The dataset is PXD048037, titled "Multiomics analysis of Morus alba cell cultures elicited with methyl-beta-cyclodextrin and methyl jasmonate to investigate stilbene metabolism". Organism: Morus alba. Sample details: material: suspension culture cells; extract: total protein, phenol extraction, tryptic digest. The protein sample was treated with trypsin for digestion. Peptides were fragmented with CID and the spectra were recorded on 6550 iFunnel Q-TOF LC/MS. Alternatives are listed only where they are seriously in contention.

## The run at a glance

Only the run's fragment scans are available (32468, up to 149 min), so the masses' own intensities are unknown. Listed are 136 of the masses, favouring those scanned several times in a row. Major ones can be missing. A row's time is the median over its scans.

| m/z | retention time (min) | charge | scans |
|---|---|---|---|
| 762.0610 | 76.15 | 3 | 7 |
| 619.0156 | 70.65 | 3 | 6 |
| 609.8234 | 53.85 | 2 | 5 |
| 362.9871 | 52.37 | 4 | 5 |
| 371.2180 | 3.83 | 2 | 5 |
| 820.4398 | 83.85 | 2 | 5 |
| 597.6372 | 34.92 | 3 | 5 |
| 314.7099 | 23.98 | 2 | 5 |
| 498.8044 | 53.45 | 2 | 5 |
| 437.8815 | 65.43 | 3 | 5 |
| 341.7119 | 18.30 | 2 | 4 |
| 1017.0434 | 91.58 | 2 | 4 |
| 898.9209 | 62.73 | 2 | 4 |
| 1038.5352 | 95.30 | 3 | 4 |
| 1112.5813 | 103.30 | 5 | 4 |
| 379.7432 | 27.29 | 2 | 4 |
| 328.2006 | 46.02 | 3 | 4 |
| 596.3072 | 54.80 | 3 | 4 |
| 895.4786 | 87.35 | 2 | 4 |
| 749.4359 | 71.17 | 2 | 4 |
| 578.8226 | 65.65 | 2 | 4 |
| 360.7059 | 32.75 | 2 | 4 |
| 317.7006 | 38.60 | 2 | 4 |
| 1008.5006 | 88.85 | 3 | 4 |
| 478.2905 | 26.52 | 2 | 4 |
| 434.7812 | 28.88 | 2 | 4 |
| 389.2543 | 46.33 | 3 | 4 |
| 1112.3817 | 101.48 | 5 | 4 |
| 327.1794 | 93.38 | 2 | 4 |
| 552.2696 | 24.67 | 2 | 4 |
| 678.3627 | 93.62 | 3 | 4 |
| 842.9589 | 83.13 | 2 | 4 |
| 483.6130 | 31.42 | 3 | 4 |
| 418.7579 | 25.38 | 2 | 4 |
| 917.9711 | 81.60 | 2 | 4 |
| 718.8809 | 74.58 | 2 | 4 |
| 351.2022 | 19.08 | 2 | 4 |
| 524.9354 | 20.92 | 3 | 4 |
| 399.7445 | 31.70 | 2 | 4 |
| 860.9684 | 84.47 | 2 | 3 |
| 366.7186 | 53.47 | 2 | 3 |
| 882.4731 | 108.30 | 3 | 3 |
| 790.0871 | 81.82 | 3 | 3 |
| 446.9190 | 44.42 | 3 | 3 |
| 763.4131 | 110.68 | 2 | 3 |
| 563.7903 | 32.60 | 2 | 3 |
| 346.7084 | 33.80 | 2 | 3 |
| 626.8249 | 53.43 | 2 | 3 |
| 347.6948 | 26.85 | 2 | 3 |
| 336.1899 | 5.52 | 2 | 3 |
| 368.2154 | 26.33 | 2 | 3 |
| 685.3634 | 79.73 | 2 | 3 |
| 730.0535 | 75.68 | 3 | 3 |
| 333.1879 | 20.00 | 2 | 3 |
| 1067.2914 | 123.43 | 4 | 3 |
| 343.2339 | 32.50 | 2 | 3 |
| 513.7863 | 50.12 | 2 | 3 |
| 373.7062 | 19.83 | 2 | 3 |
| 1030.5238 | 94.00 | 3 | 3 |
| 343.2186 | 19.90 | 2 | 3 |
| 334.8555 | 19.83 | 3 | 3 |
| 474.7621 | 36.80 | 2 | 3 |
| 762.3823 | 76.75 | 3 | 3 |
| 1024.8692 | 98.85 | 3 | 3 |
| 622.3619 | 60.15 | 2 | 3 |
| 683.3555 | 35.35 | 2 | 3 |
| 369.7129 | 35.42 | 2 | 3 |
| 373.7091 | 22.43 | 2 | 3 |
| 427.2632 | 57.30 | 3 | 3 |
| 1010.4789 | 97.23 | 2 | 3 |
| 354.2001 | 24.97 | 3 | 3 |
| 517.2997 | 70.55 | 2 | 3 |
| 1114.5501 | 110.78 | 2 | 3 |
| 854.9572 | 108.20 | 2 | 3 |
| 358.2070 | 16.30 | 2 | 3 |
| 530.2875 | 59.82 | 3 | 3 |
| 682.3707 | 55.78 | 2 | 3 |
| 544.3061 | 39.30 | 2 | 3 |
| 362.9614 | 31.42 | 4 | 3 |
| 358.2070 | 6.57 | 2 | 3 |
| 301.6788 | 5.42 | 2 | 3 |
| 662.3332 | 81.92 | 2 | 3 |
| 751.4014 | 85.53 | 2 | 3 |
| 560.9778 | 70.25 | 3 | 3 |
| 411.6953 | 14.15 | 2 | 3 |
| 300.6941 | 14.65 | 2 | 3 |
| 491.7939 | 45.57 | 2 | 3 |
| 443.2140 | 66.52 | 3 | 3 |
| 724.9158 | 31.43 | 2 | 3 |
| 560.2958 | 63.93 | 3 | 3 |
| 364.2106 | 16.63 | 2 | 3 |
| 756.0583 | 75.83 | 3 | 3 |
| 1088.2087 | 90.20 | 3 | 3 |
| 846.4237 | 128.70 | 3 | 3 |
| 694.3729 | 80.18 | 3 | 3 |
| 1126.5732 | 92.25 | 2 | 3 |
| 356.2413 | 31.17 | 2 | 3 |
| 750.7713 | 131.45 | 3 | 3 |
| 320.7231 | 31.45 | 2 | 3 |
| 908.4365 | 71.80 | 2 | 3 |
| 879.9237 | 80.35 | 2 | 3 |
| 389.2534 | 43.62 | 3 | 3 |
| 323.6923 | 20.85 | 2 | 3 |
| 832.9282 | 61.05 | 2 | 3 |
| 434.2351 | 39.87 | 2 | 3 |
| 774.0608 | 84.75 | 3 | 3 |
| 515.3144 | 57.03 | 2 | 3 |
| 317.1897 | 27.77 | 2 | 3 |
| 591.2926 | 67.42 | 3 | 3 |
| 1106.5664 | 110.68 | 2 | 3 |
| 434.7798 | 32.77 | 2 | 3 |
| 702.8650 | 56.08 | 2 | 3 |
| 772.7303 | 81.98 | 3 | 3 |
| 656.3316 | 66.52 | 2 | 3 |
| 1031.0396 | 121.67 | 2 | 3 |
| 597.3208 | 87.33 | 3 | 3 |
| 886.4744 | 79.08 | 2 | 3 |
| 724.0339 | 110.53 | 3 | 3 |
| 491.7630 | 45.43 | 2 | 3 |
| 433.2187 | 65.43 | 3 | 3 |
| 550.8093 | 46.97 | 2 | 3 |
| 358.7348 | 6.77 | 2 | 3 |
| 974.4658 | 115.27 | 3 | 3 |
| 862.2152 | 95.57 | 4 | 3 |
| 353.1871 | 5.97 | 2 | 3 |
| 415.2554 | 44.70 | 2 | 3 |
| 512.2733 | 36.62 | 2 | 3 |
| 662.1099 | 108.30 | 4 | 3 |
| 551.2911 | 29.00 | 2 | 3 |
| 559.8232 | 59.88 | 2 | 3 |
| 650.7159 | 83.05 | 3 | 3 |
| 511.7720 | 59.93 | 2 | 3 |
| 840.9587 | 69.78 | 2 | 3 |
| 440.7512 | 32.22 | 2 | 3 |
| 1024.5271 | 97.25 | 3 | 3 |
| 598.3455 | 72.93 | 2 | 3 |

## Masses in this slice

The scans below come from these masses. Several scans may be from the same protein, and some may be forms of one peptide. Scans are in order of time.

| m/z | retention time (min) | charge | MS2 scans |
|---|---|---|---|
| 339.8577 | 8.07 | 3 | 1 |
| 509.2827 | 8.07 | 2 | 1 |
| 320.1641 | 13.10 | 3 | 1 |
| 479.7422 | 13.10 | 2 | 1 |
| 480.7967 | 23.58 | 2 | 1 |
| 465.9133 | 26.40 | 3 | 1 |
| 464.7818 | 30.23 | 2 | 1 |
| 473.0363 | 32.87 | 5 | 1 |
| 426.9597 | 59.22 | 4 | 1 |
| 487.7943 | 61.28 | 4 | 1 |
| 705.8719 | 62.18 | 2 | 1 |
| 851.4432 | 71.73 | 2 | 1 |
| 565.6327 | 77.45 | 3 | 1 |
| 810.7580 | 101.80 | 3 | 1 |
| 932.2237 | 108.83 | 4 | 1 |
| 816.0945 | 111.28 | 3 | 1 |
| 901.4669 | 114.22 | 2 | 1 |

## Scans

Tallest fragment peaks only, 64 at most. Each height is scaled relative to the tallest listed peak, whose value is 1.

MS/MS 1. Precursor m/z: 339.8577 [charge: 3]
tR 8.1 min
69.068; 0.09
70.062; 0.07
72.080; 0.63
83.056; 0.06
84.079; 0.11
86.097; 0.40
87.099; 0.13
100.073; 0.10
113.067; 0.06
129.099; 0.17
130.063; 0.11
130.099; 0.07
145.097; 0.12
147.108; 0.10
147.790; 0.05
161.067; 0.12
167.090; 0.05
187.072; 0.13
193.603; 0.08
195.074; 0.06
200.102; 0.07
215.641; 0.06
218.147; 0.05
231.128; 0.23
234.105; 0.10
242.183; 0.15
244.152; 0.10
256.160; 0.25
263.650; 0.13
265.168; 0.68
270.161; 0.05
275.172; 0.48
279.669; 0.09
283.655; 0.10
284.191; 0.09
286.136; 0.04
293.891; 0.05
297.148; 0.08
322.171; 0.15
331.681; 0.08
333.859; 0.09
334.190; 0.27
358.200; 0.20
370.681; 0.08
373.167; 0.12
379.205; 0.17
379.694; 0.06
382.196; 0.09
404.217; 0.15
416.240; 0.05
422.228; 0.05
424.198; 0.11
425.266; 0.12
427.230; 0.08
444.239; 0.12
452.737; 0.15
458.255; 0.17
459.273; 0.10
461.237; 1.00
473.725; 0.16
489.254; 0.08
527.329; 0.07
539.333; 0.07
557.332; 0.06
Peak identities: y(2) +AK (218.147) | y(3) +G (275.172) | y(4) +E (404.217) | y(5) +G (461.237) | y(9)^2+ (452.737) | b(2) +LK (242.183) | b(4) +ES (458.255) | b(5) +V (557.332) | y(4)-H2O^2+ (193.603) | y(8)-H2O^2+ (379.694) | b(5)-H2O^2+ (270.161) | b(9)-H2O^2+ (427.230) | p-H2O^3+ (333.859) | imm(V) (72.080) | imm(L/I) (86.097)
Top candidate: LKESVGEGAK (firm)
From: Stress-response A/B barrel domain-containing protein (L484_027359, W9QUV7, Morus notabilis)

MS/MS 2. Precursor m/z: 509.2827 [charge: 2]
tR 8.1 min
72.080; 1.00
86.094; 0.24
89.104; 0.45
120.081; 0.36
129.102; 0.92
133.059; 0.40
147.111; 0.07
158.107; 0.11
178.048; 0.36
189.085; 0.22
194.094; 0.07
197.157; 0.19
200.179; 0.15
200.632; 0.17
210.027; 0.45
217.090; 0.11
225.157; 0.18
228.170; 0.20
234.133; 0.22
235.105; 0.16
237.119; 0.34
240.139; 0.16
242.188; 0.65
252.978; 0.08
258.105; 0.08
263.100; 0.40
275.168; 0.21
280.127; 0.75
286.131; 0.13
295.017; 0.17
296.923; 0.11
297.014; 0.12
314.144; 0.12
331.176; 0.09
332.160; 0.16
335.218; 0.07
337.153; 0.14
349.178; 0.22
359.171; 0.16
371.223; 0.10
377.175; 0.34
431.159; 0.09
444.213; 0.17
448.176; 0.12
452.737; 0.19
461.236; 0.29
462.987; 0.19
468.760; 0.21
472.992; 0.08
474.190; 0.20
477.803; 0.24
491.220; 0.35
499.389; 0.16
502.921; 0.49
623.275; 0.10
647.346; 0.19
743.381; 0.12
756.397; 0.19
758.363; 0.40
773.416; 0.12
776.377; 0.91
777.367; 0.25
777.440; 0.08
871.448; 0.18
The same neutral mass as scan 1, in a different charge state and at about the same time. Recurring here: scan 1's b(2), y(3), y(5) and y(9)^2+.
Peak identities: y(1) +K (147.111) | y(3) +GA (275.168) | y(5) +GE (461.236) | y(7) +SV (647.346) | y(8) +E (776.377) | y(9)^2+ +K (452.737) | b(2) +LK (242.188) | b(3) +E (371.223) | b(7) (743.381) | b(9) +GA (871.448) | y(1)-H2O (129.102) | y(5)-NH3 (444.213) | y(8)-H2O (758.363) | b(2)-NH3 (225.157) | internal EGA (258.105) | imm(V) (72.080) | imm(L/I) (86.094)
Top candidate: LKESVGEGAK (firm)
From: Stress-response A/B barrel domain-containing protein (L484_027359, W9QUV7, Morus notabilis)

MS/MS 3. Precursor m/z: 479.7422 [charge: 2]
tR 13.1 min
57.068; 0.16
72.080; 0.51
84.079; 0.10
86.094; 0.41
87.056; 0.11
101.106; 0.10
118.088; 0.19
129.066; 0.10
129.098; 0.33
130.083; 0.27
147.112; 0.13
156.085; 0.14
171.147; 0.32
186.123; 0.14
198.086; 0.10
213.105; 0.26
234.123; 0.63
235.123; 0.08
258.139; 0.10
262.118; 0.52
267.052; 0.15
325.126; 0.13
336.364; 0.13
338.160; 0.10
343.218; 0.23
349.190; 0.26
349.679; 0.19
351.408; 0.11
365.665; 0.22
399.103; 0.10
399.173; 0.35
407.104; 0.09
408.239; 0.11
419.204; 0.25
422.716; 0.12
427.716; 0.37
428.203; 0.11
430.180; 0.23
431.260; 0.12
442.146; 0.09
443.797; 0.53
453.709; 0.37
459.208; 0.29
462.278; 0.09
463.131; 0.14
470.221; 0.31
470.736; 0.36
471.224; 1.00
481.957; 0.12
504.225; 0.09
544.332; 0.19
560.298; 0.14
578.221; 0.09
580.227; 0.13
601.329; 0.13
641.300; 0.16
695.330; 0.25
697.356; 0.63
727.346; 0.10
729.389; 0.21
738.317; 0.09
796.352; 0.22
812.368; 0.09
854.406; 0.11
Peak identities: y(1) +K (147.112) | y(4) +LNG (431.260) | y(5) +E (560.298) | y(6) +H (697.356) | y(6)^2+ (349.190) | y(7)^2+ +F (422.716) | b(2) +NF (262.118) | b(3) +H (399.173) | b(5) +EL (641.300) | b(7) +NG (812.368) | y(1)-NH3 (130.083) | y(2)-H2O (186.123) | b(6)-NH3 (738.317) | a(1) (87.056) | a(2) (234.123) | p-H2O^2+ (470.736) | p-NH3^2+ (471.224) | imm(L/I) (86.094) | imm(K) (101.106)
Top candidate: NFHELNGK (firm)
From: DAZ-associated protein 1 (L484_005944, W9QSX8, Morus notabilis)

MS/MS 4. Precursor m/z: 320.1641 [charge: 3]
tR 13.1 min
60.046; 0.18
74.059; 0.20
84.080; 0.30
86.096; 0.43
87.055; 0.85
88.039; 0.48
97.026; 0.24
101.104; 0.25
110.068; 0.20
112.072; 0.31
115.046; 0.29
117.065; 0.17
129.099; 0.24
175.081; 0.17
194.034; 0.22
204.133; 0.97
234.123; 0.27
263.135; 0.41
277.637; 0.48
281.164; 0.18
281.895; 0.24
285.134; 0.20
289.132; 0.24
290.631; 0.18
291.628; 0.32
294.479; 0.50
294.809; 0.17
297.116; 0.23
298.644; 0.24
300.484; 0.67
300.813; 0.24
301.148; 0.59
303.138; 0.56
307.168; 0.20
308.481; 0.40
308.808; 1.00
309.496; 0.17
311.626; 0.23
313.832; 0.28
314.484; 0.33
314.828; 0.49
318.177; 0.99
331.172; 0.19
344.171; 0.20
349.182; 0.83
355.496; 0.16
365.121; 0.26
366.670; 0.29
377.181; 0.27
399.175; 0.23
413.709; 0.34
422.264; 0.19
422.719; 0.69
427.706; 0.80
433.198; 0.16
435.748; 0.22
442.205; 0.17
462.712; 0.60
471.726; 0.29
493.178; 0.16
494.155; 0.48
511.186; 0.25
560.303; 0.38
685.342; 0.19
The same neutral mass as scan 3, in a different charge state and at about the same time. The peaks in common include that scan's b(3), y(5), y(6)^2+ and y(7)^2+.
Peak identities: y(1)^2+ +K (74.059) | y(2) +G (204.133) | y(3) +N (318.177) | y(5) +EL (560.303) | y(6)^2+ +H (349.182) | y(7)^2+ +F (422.719) | b(3) +NFH (399.175) | y(3)-NH3 (301.148) | y(7)-H2O^2+ (413.709) | b(4)-NH3 (511.186) | a(1) (87.055) | a(2) (234.123) | p-NH3^3+ (314.484) | imm(K-NH3) (84.080) | imm(L/I) (86.096)
Top candidate: NFHELNGK (firm)
From: DAZ-associated protein 1 (L484_005944, W9QSX8, Morus notabilis)

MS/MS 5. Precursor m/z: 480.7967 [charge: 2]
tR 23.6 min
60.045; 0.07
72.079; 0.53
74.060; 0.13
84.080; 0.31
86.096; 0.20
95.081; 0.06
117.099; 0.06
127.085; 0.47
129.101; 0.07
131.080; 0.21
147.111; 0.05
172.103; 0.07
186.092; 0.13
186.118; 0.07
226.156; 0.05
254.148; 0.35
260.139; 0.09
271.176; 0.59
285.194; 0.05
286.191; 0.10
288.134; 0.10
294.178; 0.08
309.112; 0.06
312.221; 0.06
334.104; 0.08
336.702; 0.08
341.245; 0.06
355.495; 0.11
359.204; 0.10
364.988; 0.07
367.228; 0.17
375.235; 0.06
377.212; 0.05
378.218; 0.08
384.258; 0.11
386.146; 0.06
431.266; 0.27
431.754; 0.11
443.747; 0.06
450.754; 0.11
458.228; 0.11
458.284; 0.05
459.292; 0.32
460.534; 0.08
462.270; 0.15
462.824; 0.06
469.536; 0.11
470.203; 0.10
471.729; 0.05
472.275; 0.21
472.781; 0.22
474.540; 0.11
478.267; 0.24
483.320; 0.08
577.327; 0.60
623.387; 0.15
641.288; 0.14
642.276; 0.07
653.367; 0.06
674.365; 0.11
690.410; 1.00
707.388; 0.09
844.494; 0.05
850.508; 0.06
Peak identities: y(3) +TTR (377.212) | y(4) +T (478.267) | y(6) +VI (690.410) | y(7)^2+ +K[Carbamyl] (431.266) | b(2) +VK[Carbamyl] (271.176) | b(4) +VI (483.320) | y(3)-H2O (359.204) | y(6)-H2O^2+ (336.702) | y(7)-NH3 (844.494) | b(2)-NH3 (254.148) | p-NH3^2+ (472.275) | internal K[Carbamyl]VI (384.258) | imm(V) (72.079) | imm(T) (74.060) | imm(L/I) (86.096) | p-NH3^2+ iso1 (472.781)
Top candidate: VK[Carbamyl]VITTTR (fair); VK[Carbamyl]IVTTTR (speculative)
From: Eukaryotic translation initiation factor 3 subunit G (L484_010880, W9R6V2, Morus notabilis), if the peptide is right

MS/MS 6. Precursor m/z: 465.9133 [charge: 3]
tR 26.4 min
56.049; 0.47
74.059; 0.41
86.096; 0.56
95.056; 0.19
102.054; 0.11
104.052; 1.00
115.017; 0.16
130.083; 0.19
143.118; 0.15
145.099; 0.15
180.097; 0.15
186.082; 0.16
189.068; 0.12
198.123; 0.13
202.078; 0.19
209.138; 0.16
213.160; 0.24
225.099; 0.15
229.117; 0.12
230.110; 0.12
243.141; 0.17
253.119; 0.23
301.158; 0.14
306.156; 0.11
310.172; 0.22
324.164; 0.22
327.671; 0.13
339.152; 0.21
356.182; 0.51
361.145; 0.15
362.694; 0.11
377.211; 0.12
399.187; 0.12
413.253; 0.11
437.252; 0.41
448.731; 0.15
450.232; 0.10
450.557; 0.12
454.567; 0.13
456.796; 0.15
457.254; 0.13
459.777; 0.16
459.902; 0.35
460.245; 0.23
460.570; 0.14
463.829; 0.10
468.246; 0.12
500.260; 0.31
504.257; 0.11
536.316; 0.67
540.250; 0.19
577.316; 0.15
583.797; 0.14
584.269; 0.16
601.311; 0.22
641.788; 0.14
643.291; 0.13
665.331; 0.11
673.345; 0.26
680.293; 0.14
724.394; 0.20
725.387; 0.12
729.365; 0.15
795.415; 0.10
Peak identities: none made
Top candidate: unidentified

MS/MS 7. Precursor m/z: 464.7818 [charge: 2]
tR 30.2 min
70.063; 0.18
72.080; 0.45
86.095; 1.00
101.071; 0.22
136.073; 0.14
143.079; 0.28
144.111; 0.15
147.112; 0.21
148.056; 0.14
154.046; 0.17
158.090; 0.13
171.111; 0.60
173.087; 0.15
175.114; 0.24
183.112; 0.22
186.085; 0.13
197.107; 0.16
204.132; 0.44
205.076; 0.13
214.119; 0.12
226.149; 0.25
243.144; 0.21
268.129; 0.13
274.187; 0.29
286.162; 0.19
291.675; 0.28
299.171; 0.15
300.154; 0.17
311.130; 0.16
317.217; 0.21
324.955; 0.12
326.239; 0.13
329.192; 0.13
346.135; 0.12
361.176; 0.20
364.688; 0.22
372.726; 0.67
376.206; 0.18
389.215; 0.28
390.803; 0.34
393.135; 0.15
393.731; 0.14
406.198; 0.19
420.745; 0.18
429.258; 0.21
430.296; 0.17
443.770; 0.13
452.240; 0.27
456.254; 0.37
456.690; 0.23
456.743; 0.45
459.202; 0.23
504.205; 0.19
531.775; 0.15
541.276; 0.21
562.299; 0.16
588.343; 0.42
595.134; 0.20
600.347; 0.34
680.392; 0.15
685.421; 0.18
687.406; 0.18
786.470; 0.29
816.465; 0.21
Peak identities: y(1) +K (147.112) | y(2) +G (204.132) | y(3) +L (317.217) | y(4) +I (430.296) | y(7) +EQV (786.470) | y(8)^2+ +A (429.258) | b(2) +AA (143.079) | y(8)-NH3^2+ (420.745) | imm(V) (72.080) | imm(L/I) (86.095) | imm(Q) (101.071)
Top candidate: AAEQVILGK (good)
From: ATP-dependent zinc metalloprotease FTSH 10 (L484_025274, W9RUG9, Morus notabilis)

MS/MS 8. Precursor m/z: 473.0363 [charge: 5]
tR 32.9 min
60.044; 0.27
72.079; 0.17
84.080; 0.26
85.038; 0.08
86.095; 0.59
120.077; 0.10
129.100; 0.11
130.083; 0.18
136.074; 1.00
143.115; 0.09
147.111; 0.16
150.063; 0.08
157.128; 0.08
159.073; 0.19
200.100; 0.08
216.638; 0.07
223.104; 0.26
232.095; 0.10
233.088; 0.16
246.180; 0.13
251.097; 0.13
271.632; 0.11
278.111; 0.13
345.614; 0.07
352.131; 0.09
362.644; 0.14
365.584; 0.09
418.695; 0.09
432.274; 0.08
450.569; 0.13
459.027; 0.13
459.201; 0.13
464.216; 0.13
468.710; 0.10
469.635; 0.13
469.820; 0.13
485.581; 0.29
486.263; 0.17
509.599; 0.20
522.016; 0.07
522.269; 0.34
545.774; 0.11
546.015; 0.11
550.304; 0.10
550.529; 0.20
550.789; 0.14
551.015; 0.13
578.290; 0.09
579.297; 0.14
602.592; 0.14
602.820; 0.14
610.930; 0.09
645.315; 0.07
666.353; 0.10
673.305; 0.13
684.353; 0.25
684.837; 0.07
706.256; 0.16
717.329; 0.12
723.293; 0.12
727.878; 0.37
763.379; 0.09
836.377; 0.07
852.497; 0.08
Peak identities: y(1) +K (147.111) | y(2) +V (246.180) | y(4) +SV (432.274) | y(8) (852.497) | y(11)^2+ +SQH (602.820) | y(12)^2+ +Y (684.353) | y(13)^2+ +S (727.878) | y(13)^3+ (485.581) | y(14)^2+ +A (763.379) | y(18)^3+ (666.353) | b(2) +YN (278.111) | b(6) (723.293) | b(7) +L (836.377) | b(7)^2+ (418.695) | b(16)^3+ (610.930) | y(1)-H2O (129.100) | y(9)-H2O^2+ (486.263) | y(10)-H2O^2+ (550.304) | y(10)-NH3^2+ (550.789) | b(6)-NH3 (706.256) | p-NH3^5+ (469.635) | imm(S) (60.044) | imm(V) (72.079) | imm(K-NH3) (84.080) | imm(L/I) (86.095) | imm(Y) (136.074)
Top candidate: YNSKDDLASYSQHPSHVSVVK (firm)
From: Stress-response A/B barrel domain-containing protein (L484_027359, W9QUV7, Morus notabilis)

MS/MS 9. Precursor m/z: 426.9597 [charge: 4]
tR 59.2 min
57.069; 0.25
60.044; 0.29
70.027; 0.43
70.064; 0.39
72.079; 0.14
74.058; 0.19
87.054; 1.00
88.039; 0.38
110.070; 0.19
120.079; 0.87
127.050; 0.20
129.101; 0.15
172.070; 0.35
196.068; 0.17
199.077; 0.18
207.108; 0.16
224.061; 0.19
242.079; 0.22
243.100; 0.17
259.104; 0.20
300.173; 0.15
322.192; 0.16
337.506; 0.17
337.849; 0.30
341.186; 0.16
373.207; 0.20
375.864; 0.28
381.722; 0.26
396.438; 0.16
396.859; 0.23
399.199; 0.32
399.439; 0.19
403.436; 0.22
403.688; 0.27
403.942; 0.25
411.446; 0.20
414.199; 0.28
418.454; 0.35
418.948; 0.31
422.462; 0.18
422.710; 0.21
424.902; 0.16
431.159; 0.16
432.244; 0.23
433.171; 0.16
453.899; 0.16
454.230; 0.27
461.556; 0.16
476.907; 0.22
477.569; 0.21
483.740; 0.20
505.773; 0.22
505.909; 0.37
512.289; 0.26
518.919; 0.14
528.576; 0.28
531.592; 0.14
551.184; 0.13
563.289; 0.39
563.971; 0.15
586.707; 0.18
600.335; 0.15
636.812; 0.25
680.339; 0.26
Peak identities: y(4) (512.289) | y(6)^2+ +HI (381.722) | y(7)^2+ +T (432.244) | y(8)^2+ +F (505.773) | y(9)^2+ +D (563.289) | y(9)^3+ (375.864) | y(11)^2+ +SF (680.339) | y(11)^3+ (453.899) | b(2) +NG (172.070) | b(3) +S (259.104) | b(5) +SS (433.171) | y(6)-NH3^2+ (373.207) | b(3)-NH3 (242.079) | a(1) (87.054) | p-H2O^4+ (422.462) | imm(S) (60.044) | imm(D) (88.039) | imm(H) (110.070) | imm(F) (120.079) | p-H2O^4+ iso1 (422.710)
Top candidate: NGSSSFDFTHILHSR (firm)
From: Stress-response A/B barrel domain-containing protein (L484_027359, W9QUV7, Morus notabilis)

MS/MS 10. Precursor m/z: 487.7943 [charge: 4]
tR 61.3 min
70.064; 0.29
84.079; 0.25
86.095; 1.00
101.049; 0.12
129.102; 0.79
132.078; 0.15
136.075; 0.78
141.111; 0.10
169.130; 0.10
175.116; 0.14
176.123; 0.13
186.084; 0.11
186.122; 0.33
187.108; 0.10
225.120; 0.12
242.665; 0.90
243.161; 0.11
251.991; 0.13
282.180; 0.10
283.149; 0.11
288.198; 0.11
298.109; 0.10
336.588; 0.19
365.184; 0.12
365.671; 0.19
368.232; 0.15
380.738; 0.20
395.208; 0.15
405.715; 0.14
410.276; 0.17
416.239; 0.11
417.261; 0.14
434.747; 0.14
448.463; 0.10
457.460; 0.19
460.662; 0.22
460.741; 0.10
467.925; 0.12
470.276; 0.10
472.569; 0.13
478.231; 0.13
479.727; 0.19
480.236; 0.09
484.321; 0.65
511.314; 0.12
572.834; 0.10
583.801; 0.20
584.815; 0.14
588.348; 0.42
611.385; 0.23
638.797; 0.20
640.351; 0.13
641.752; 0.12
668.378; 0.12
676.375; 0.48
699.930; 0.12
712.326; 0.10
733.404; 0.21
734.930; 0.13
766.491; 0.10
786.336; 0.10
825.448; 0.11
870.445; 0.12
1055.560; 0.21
Peak identities: y(1) +R (175.116) | y(2) +L (288.198) | y(4) +PV (484.321) | y(4)^2+ (242.665) | y(11)^3+ (417.261) | y(16)^3+ (588.348) | b(2) +GK (186.122) | b(10) (1055.560) | b(13)^2+ +KPA (676.375) | b(8)-H2O^2+ (405.715) | internal PAL (282.180) | internal KPAL (410.276) | imm(P) (70.064) | imm(K-NH3) (84.079) | imm(L/I) (86.095)
Top candidate: GKPPTAFEQVKPALPVLR (good)
From: Importin subunit alpha (L484_005600, W9R2W6, Morus notabilis)

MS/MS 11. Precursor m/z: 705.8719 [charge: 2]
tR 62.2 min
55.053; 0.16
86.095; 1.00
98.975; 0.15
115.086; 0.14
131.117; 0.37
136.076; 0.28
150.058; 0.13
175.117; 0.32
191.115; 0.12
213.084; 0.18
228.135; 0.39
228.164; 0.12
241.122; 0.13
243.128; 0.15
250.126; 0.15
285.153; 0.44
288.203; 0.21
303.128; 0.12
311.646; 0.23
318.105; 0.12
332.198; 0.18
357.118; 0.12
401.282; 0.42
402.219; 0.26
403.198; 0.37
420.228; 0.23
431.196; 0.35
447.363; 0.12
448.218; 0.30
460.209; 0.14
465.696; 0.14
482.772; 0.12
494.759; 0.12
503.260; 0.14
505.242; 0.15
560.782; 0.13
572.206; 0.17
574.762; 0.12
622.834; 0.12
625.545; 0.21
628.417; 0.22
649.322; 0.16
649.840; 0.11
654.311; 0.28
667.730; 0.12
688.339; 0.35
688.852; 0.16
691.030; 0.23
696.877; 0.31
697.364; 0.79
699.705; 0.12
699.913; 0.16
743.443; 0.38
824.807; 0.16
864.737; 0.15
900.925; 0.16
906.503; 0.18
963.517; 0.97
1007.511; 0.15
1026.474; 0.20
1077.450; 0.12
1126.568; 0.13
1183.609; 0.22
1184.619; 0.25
Peak identities: y(1) +R (175.117) | y(2) +L (288.203) | y(3) +I (401.282) | y(5) +NL (628.417) | y(6) +D (743.443) | y(7) +Y (906.503) | y(8) +G (963.517) | y(9) +Y (1126.568) | y(10) +G (1183.609) | y(11)^2+ +N (649.322) | b(2) +LN (228.135) | b(3) +G (285.153) | b(4) +Y (448.218) | b(5) +G (505.242) | b(4)-NH3 (431.196) | p-H2O^2+ (696.877) | p-NH3^2+ (697.364) | imm(L/I) (86.095) | imm(Y) (136.076) | y(10) iso1 (1184.619)
Top candidate: LNGYGYDNLILR (firm)
From: Eukaryotic translation initiation factor 3 subunit G (L484_010880, W9R6V2, Morus notabilis)

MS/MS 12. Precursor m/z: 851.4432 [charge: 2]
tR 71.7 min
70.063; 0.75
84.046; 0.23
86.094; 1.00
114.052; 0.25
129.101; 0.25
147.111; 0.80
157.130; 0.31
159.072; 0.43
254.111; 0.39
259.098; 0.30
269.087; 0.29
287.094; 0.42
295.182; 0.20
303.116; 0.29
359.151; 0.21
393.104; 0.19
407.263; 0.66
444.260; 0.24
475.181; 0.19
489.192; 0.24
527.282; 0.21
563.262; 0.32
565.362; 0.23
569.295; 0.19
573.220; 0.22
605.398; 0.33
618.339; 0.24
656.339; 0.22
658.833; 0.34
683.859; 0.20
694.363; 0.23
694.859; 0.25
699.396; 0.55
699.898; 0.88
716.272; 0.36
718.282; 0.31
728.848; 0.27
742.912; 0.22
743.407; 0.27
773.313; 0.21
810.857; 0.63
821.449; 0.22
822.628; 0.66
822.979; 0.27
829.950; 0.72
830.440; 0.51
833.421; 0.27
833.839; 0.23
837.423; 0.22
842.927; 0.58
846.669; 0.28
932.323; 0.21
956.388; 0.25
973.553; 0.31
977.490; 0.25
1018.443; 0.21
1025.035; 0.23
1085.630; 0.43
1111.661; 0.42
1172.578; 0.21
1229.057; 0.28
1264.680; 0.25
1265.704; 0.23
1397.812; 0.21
Peak identities: y(1) +K (147.111) | y(3) +LF (407.263) | y(5) +VV (605.398) | y(9) (1085.630) | y(12)^2+ +PSQ (699.396) | y(13)^2+ +S (742.912) | b(5) (489.192) | y(1)-H2O (129.101) | b(3)-H2O (287.094) | p-NH3^2+ (842.927) | internal SSPS (359.151) | internal PSQTI (527.282) | imm(P) (70.063) | imm(L/I) (86.094) | y(12)^2+ iso1 (699.898) | y(13)^2+ iso1 (743.407)
Top candidate: [Carbamyl]-SSSPSQTIEHVVLFK (good)
From: Stress-response A/B barrel domain-containing protein (L484_027359, W9QUV7, Morus notabilis)

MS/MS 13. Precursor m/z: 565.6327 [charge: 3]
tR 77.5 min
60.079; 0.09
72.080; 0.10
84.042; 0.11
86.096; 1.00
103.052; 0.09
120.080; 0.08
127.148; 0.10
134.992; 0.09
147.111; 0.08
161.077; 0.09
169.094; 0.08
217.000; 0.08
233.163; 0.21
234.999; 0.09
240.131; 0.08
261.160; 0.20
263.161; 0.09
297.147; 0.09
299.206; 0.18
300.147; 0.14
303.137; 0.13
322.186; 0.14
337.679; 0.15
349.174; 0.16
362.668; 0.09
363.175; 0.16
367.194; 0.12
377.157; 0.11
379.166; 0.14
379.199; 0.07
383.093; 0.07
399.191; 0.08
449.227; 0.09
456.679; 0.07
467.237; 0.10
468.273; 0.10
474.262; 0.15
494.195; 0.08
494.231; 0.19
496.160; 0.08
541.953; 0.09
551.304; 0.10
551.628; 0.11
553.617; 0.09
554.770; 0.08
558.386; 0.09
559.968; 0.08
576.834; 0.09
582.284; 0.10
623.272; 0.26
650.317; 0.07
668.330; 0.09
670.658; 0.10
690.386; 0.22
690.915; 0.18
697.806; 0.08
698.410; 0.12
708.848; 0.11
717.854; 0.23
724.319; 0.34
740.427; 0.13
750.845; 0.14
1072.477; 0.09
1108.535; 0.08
Peak identities: y(2) +FR (322.186) | y(4) +DG (494.231) | y(5) +E (623.272) | y(6) +T (724.319) | y(6)^2+ (362.668) | y(10) (1108.535) | y(10)^2+ (554.770) | y(13)^2+ +GGL (668.330) | y(14)^2+ +V (717.854) | b(2) +IF (261.160) | b(5) +VGG (474.262) | y(5)-H2O^2+ (303.137) | y(14)-H2O^2+ (708.848) | a(2) (233.163) | imm(V) (72.080) | imm(L/I) (86.096) | imm(F) (120.080)
Top candidate: IFVGGLPSSLTEDGFR (firm)
From: DAZ-associated protein 1 (L484_005944, W9QSX8, Morus notabilis)

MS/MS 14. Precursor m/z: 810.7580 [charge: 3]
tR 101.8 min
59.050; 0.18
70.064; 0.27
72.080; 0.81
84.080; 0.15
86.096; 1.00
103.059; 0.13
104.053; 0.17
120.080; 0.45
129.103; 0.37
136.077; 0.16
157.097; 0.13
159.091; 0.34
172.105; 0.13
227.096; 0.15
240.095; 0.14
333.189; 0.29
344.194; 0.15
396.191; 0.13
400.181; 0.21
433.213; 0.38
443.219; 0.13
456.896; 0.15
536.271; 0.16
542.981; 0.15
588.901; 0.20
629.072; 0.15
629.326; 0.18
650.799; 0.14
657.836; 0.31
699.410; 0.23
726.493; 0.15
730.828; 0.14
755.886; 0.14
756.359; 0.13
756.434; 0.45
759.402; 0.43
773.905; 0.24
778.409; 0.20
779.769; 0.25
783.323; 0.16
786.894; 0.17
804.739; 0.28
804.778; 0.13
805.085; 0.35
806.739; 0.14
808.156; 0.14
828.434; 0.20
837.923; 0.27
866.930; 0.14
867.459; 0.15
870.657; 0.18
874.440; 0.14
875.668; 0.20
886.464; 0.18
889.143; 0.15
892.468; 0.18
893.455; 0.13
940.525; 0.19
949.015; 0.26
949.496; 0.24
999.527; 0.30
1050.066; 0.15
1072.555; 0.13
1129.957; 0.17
Peak identities: y(3) +ASR (333.189) | y(7) (699.410) | y(8) +G (756.434) | y(12)^2+ (657.836) | y(15)^2+ +ELV (828.434) | y(16)^2+ +Q (892.468) | y(17)^2+ +L (949.015) | y(18)^2+ +T (999.527) | b(2) +VG (157.097) | b(4) +FE (433.213) | b(14)^2+ (837.923) | y(9)-H2O (867.459) | b(6)-H2O (629.326) | a(2) (129.103) | p-NH3^3+ (805.085) | imm(P) (70.064) | imm(V) (72.080) | imm(K-NH3) (84.080) | imm(L/I) (86.096) | imm(F) (120.080) | imm(W) (159.091)
Top candidate: VGFETLQELVDKWEGPVVAASR (good)
From: Sulfite reductase [ferredoxin], chloroplastic (L484_015306, W9RR24, Morus notabilis)

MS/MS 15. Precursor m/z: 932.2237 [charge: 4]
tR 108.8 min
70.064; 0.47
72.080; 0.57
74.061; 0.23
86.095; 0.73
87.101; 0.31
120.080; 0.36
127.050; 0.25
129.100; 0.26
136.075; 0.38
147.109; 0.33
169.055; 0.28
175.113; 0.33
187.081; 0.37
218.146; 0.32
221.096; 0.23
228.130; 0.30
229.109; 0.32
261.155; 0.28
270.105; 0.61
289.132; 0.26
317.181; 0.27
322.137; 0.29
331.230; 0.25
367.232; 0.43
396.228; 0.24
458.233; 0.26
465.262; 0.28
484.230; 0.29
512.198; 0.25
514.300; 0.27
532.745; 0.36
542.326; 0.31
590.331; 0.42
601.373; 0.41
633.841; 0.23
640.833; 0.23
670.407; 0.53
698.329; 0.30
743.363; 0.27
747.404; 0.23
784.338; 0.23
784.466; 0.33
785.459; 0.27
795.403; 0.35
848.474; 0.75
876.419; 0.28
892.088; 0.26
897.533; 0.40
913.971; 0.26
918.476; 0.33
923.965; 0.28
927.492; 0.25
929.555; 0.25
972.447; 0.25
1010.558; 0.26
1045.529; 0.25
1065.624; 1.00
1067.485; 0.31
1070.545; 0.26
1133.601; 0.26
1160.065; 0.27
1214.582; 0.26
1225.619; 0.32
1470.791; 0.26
Peak identities: y(6) (747.404) | y(7) +T (848.474) | y(10) +GEV (1133.601) | b(2) +LF (261.155) | b(6) (601.373) | y(2)-NH3 (289.132) | y(8)-H2O^2+ (465.262) | imm(V) (72.080) | imm(T) (74.061) | imm(L/I) (86.095) | imm(F) (120.080) | imm(Y) (136.075)
Top candidate: LFIGGIAWDTTEENLRDYFGQYGEVTQTVIMR isolated at M+3 (tentative); LFIGGIAWDTTEEN[Deamidated]LRDYFGQYGEVTQTVIMR isolated at M+2 (speculative)
From: DAZ-associated protein 1 (L484_005944, W9QSX8, Morus notabilis), if the peptide is right

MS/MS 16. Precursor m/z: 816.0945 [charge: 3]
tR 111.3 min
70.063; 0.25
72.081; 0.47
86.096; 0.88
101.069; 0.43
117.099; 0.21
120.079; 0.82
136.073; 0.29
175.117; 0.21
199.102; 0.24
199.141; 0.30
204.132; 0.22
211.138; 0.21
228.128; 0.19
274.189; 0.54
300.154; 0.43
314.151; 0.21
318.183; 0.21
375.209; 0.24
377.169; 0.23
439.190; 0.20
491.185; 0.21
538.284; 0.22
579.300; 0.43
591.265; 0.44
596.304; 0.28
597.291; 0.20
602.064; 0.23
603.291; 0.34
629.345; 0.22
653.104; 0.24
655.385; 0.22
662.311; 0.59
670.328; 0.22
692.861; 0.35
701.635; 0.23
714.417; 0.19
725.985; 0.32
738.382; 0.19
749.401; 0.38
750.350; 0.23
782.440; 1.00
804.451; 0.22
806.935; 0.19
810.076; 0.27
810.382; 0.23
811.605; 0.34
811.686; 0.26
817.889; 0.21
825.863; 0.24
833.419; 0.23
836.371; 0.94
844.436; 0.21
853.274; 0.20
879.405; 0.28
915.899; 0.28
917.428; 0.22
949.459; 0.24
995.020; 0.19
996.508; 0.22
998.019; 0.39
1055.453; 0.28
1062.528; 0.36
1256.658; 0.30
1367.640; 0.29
Peak identities: y(1) +R (175.117) | y(2) +V (274.189) | y(5) +SDD (591.265) | y(6) +A (662.311) | y(8) +SS (836.371) | y(9) +L (949.459) | y(10) +L (1062.528) | b(2) +VV (199.141) | b(8) (782.440) | b(12) (1256.658) | b(5)-NH3 (538.284) | p-H2O^3+ (810.076) | internal PMFVQ (603.291) | imm(P) (70.063) | imm(V) (72.081) | imm(L/I) (86.096) | imm(Q) (101.069) | imm(F) (120.079)
Top candidate: VVIDQGAVPMFVQLLSSASDDVR (good)
From: Importin subunit alpha (L484_005600, W9R2W6, Morus notabilis)

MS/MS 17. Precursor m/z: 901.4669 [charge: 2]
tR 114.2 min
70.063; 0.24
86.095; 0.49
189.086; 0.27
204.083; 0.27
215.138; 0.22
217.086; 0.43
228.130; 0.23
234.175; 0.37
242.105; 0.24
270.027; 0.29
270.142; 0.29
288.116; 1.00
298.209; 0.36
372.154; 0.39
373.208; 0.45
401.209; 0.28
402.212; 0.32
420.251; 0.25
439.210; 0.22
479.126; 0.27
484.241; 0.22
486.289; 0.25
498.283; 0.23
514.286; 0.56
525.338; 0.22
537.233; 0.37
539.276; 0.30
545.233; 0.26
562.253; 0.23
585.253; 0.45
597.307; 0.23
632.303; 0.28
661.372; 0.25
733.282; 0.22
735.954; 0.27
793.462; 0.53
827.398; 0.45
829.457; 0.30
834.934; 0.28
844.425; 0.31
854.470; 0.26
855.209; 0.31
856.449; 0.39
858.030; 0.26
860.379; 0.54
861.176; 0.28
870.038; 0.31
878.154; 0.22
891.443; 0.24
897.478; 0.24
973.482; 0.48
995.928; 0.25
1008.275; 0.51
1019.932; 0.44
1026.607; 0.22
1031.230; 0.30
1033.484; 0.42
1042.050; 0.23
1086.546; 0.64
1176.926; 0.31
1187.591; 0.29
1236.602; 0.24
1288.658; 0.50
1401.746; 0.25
Peak identities: y(3) +HES (372.154) | y(5) +FI (632.303) | y(7) +NN (860.379) | y(8) +L (973.482) | y(9) +L (1086.546) | y(10) +T (1187.591) | y(11) +T (1288.658) | y(12) +L (1401.746) | b(3) +TDA (288.116) | b(4) +L (401.209) | b(5) +L (514.286) | b(8) +TTL (829.457) | a(2) (189.086) | a(4) (373.208) | a(5) (486.289) | imm(L/I) (86.095)
Top candidate: TDALLTTLLNNFIHES (firm)
From: Trihelix transcription factor GT-3b (L484_022721, W9SMK5, Morus notabilis)

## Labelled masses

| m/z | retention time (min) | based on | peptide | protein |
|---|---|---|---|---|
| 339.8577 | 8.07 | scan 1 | LKESVGEGAK | Stress-response A/B barrel domain-containing protein (W9QUV7) |
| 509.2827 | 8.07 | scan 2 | LKESVGEGAK | Stress-response A/B barrel domain-containing protein (W9QUV7) |
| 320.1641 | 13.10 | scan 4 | NFHELNGK | DAZ-associated protein 1 (W9QSX8) |
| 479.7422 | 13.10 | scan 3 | NFHELNGK | DAZ-associated protein 1 (W9QSX8) |
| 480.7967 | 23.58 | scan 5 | VK[Carbamyl]VITTTR (uncertain) | Eukaryotic translation initiation factor 3 subunit G (W9R6V2), if the peptide is right |
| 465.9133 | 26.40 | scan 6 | no label | - |
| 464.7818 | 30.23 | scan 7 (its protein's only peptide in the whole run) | AAEQVILGK | ATP-dependent zinc metalloprotease FTSH 10 (W9RUG9) (rests on one peptide) |
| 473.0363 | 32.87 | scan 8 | YNSKDDLASYSQHPSHVSVVK | Stress-response A/B barrel domain-containing protein (W9QUV7) |
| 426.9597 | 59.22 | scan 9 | NGSSSFDFTHILHSR | Stress-response A/B barrel domain-containing protein (W9QUV7) |
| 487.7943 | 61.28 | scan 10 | GKPPTAFEQVKPALPVLR | Importin subunit alpha (W9R2W6) |
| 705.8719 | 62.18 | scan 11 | LNGYGYDNLILR | Eukaryotic translation initiation factor 3 subunit G (W9R6V2) |
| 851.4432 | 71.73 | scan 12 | [Carbamyl]-SSSPSQTIEHVVLFK | Stress-response A/B barrel domain-containing protein (W9QUV7) |
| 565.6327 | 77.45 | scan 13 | IFVGGLPSSLTEDGFR | DAZ-associated protein 1 (W9QSX8) |
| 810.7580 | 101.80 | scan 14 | VGFETLQELVDKWEGPVVAASR | Sulfite reductase [ferredoxin], chloroplastic (W9RR24) |
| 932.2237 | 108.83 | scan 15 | LFIGGIAWDTTEENLRDYFGQYGEVTQTVIMR isolated at M+3 (only a guess) | DAZ-associated protein 1 (W9QSX8), if the peptide is right |
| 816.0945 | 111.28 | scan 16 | VVIDQGAVPMFVQLLSSASDDVR | Importin subunit alpha (W9R2W6) |
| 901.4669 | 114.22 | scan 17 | TDALLTTLLNNFIHES | Trihelix transcription factor GT-3b (W9SMK5) |

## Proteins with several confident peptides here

- Scans 1, 2, 8, 9 and 12: 4 peptides of Stress-response A/B barrel domain-containing protein (L484_027359, W9QUV7, Morus notabilis). These scans cover residues 2-16, 53-88 and 127-136 of its 223 residues.
- Scans 3, 4 and 13: 2 peptides of DAZ-associated protein 1 (L484_005944, W9QSX8, Morus notabilis). These scans cover residues 112-127 and 171-178 of its 429 residues. Scan 15 may belong here too.
- Scans 10 and 16: 2 peptides of Importin subunit alpha (L484_005600, W9R2W6, Morus notabilis). These scans cover residues 156-178 and 234-251 of its 840 residues.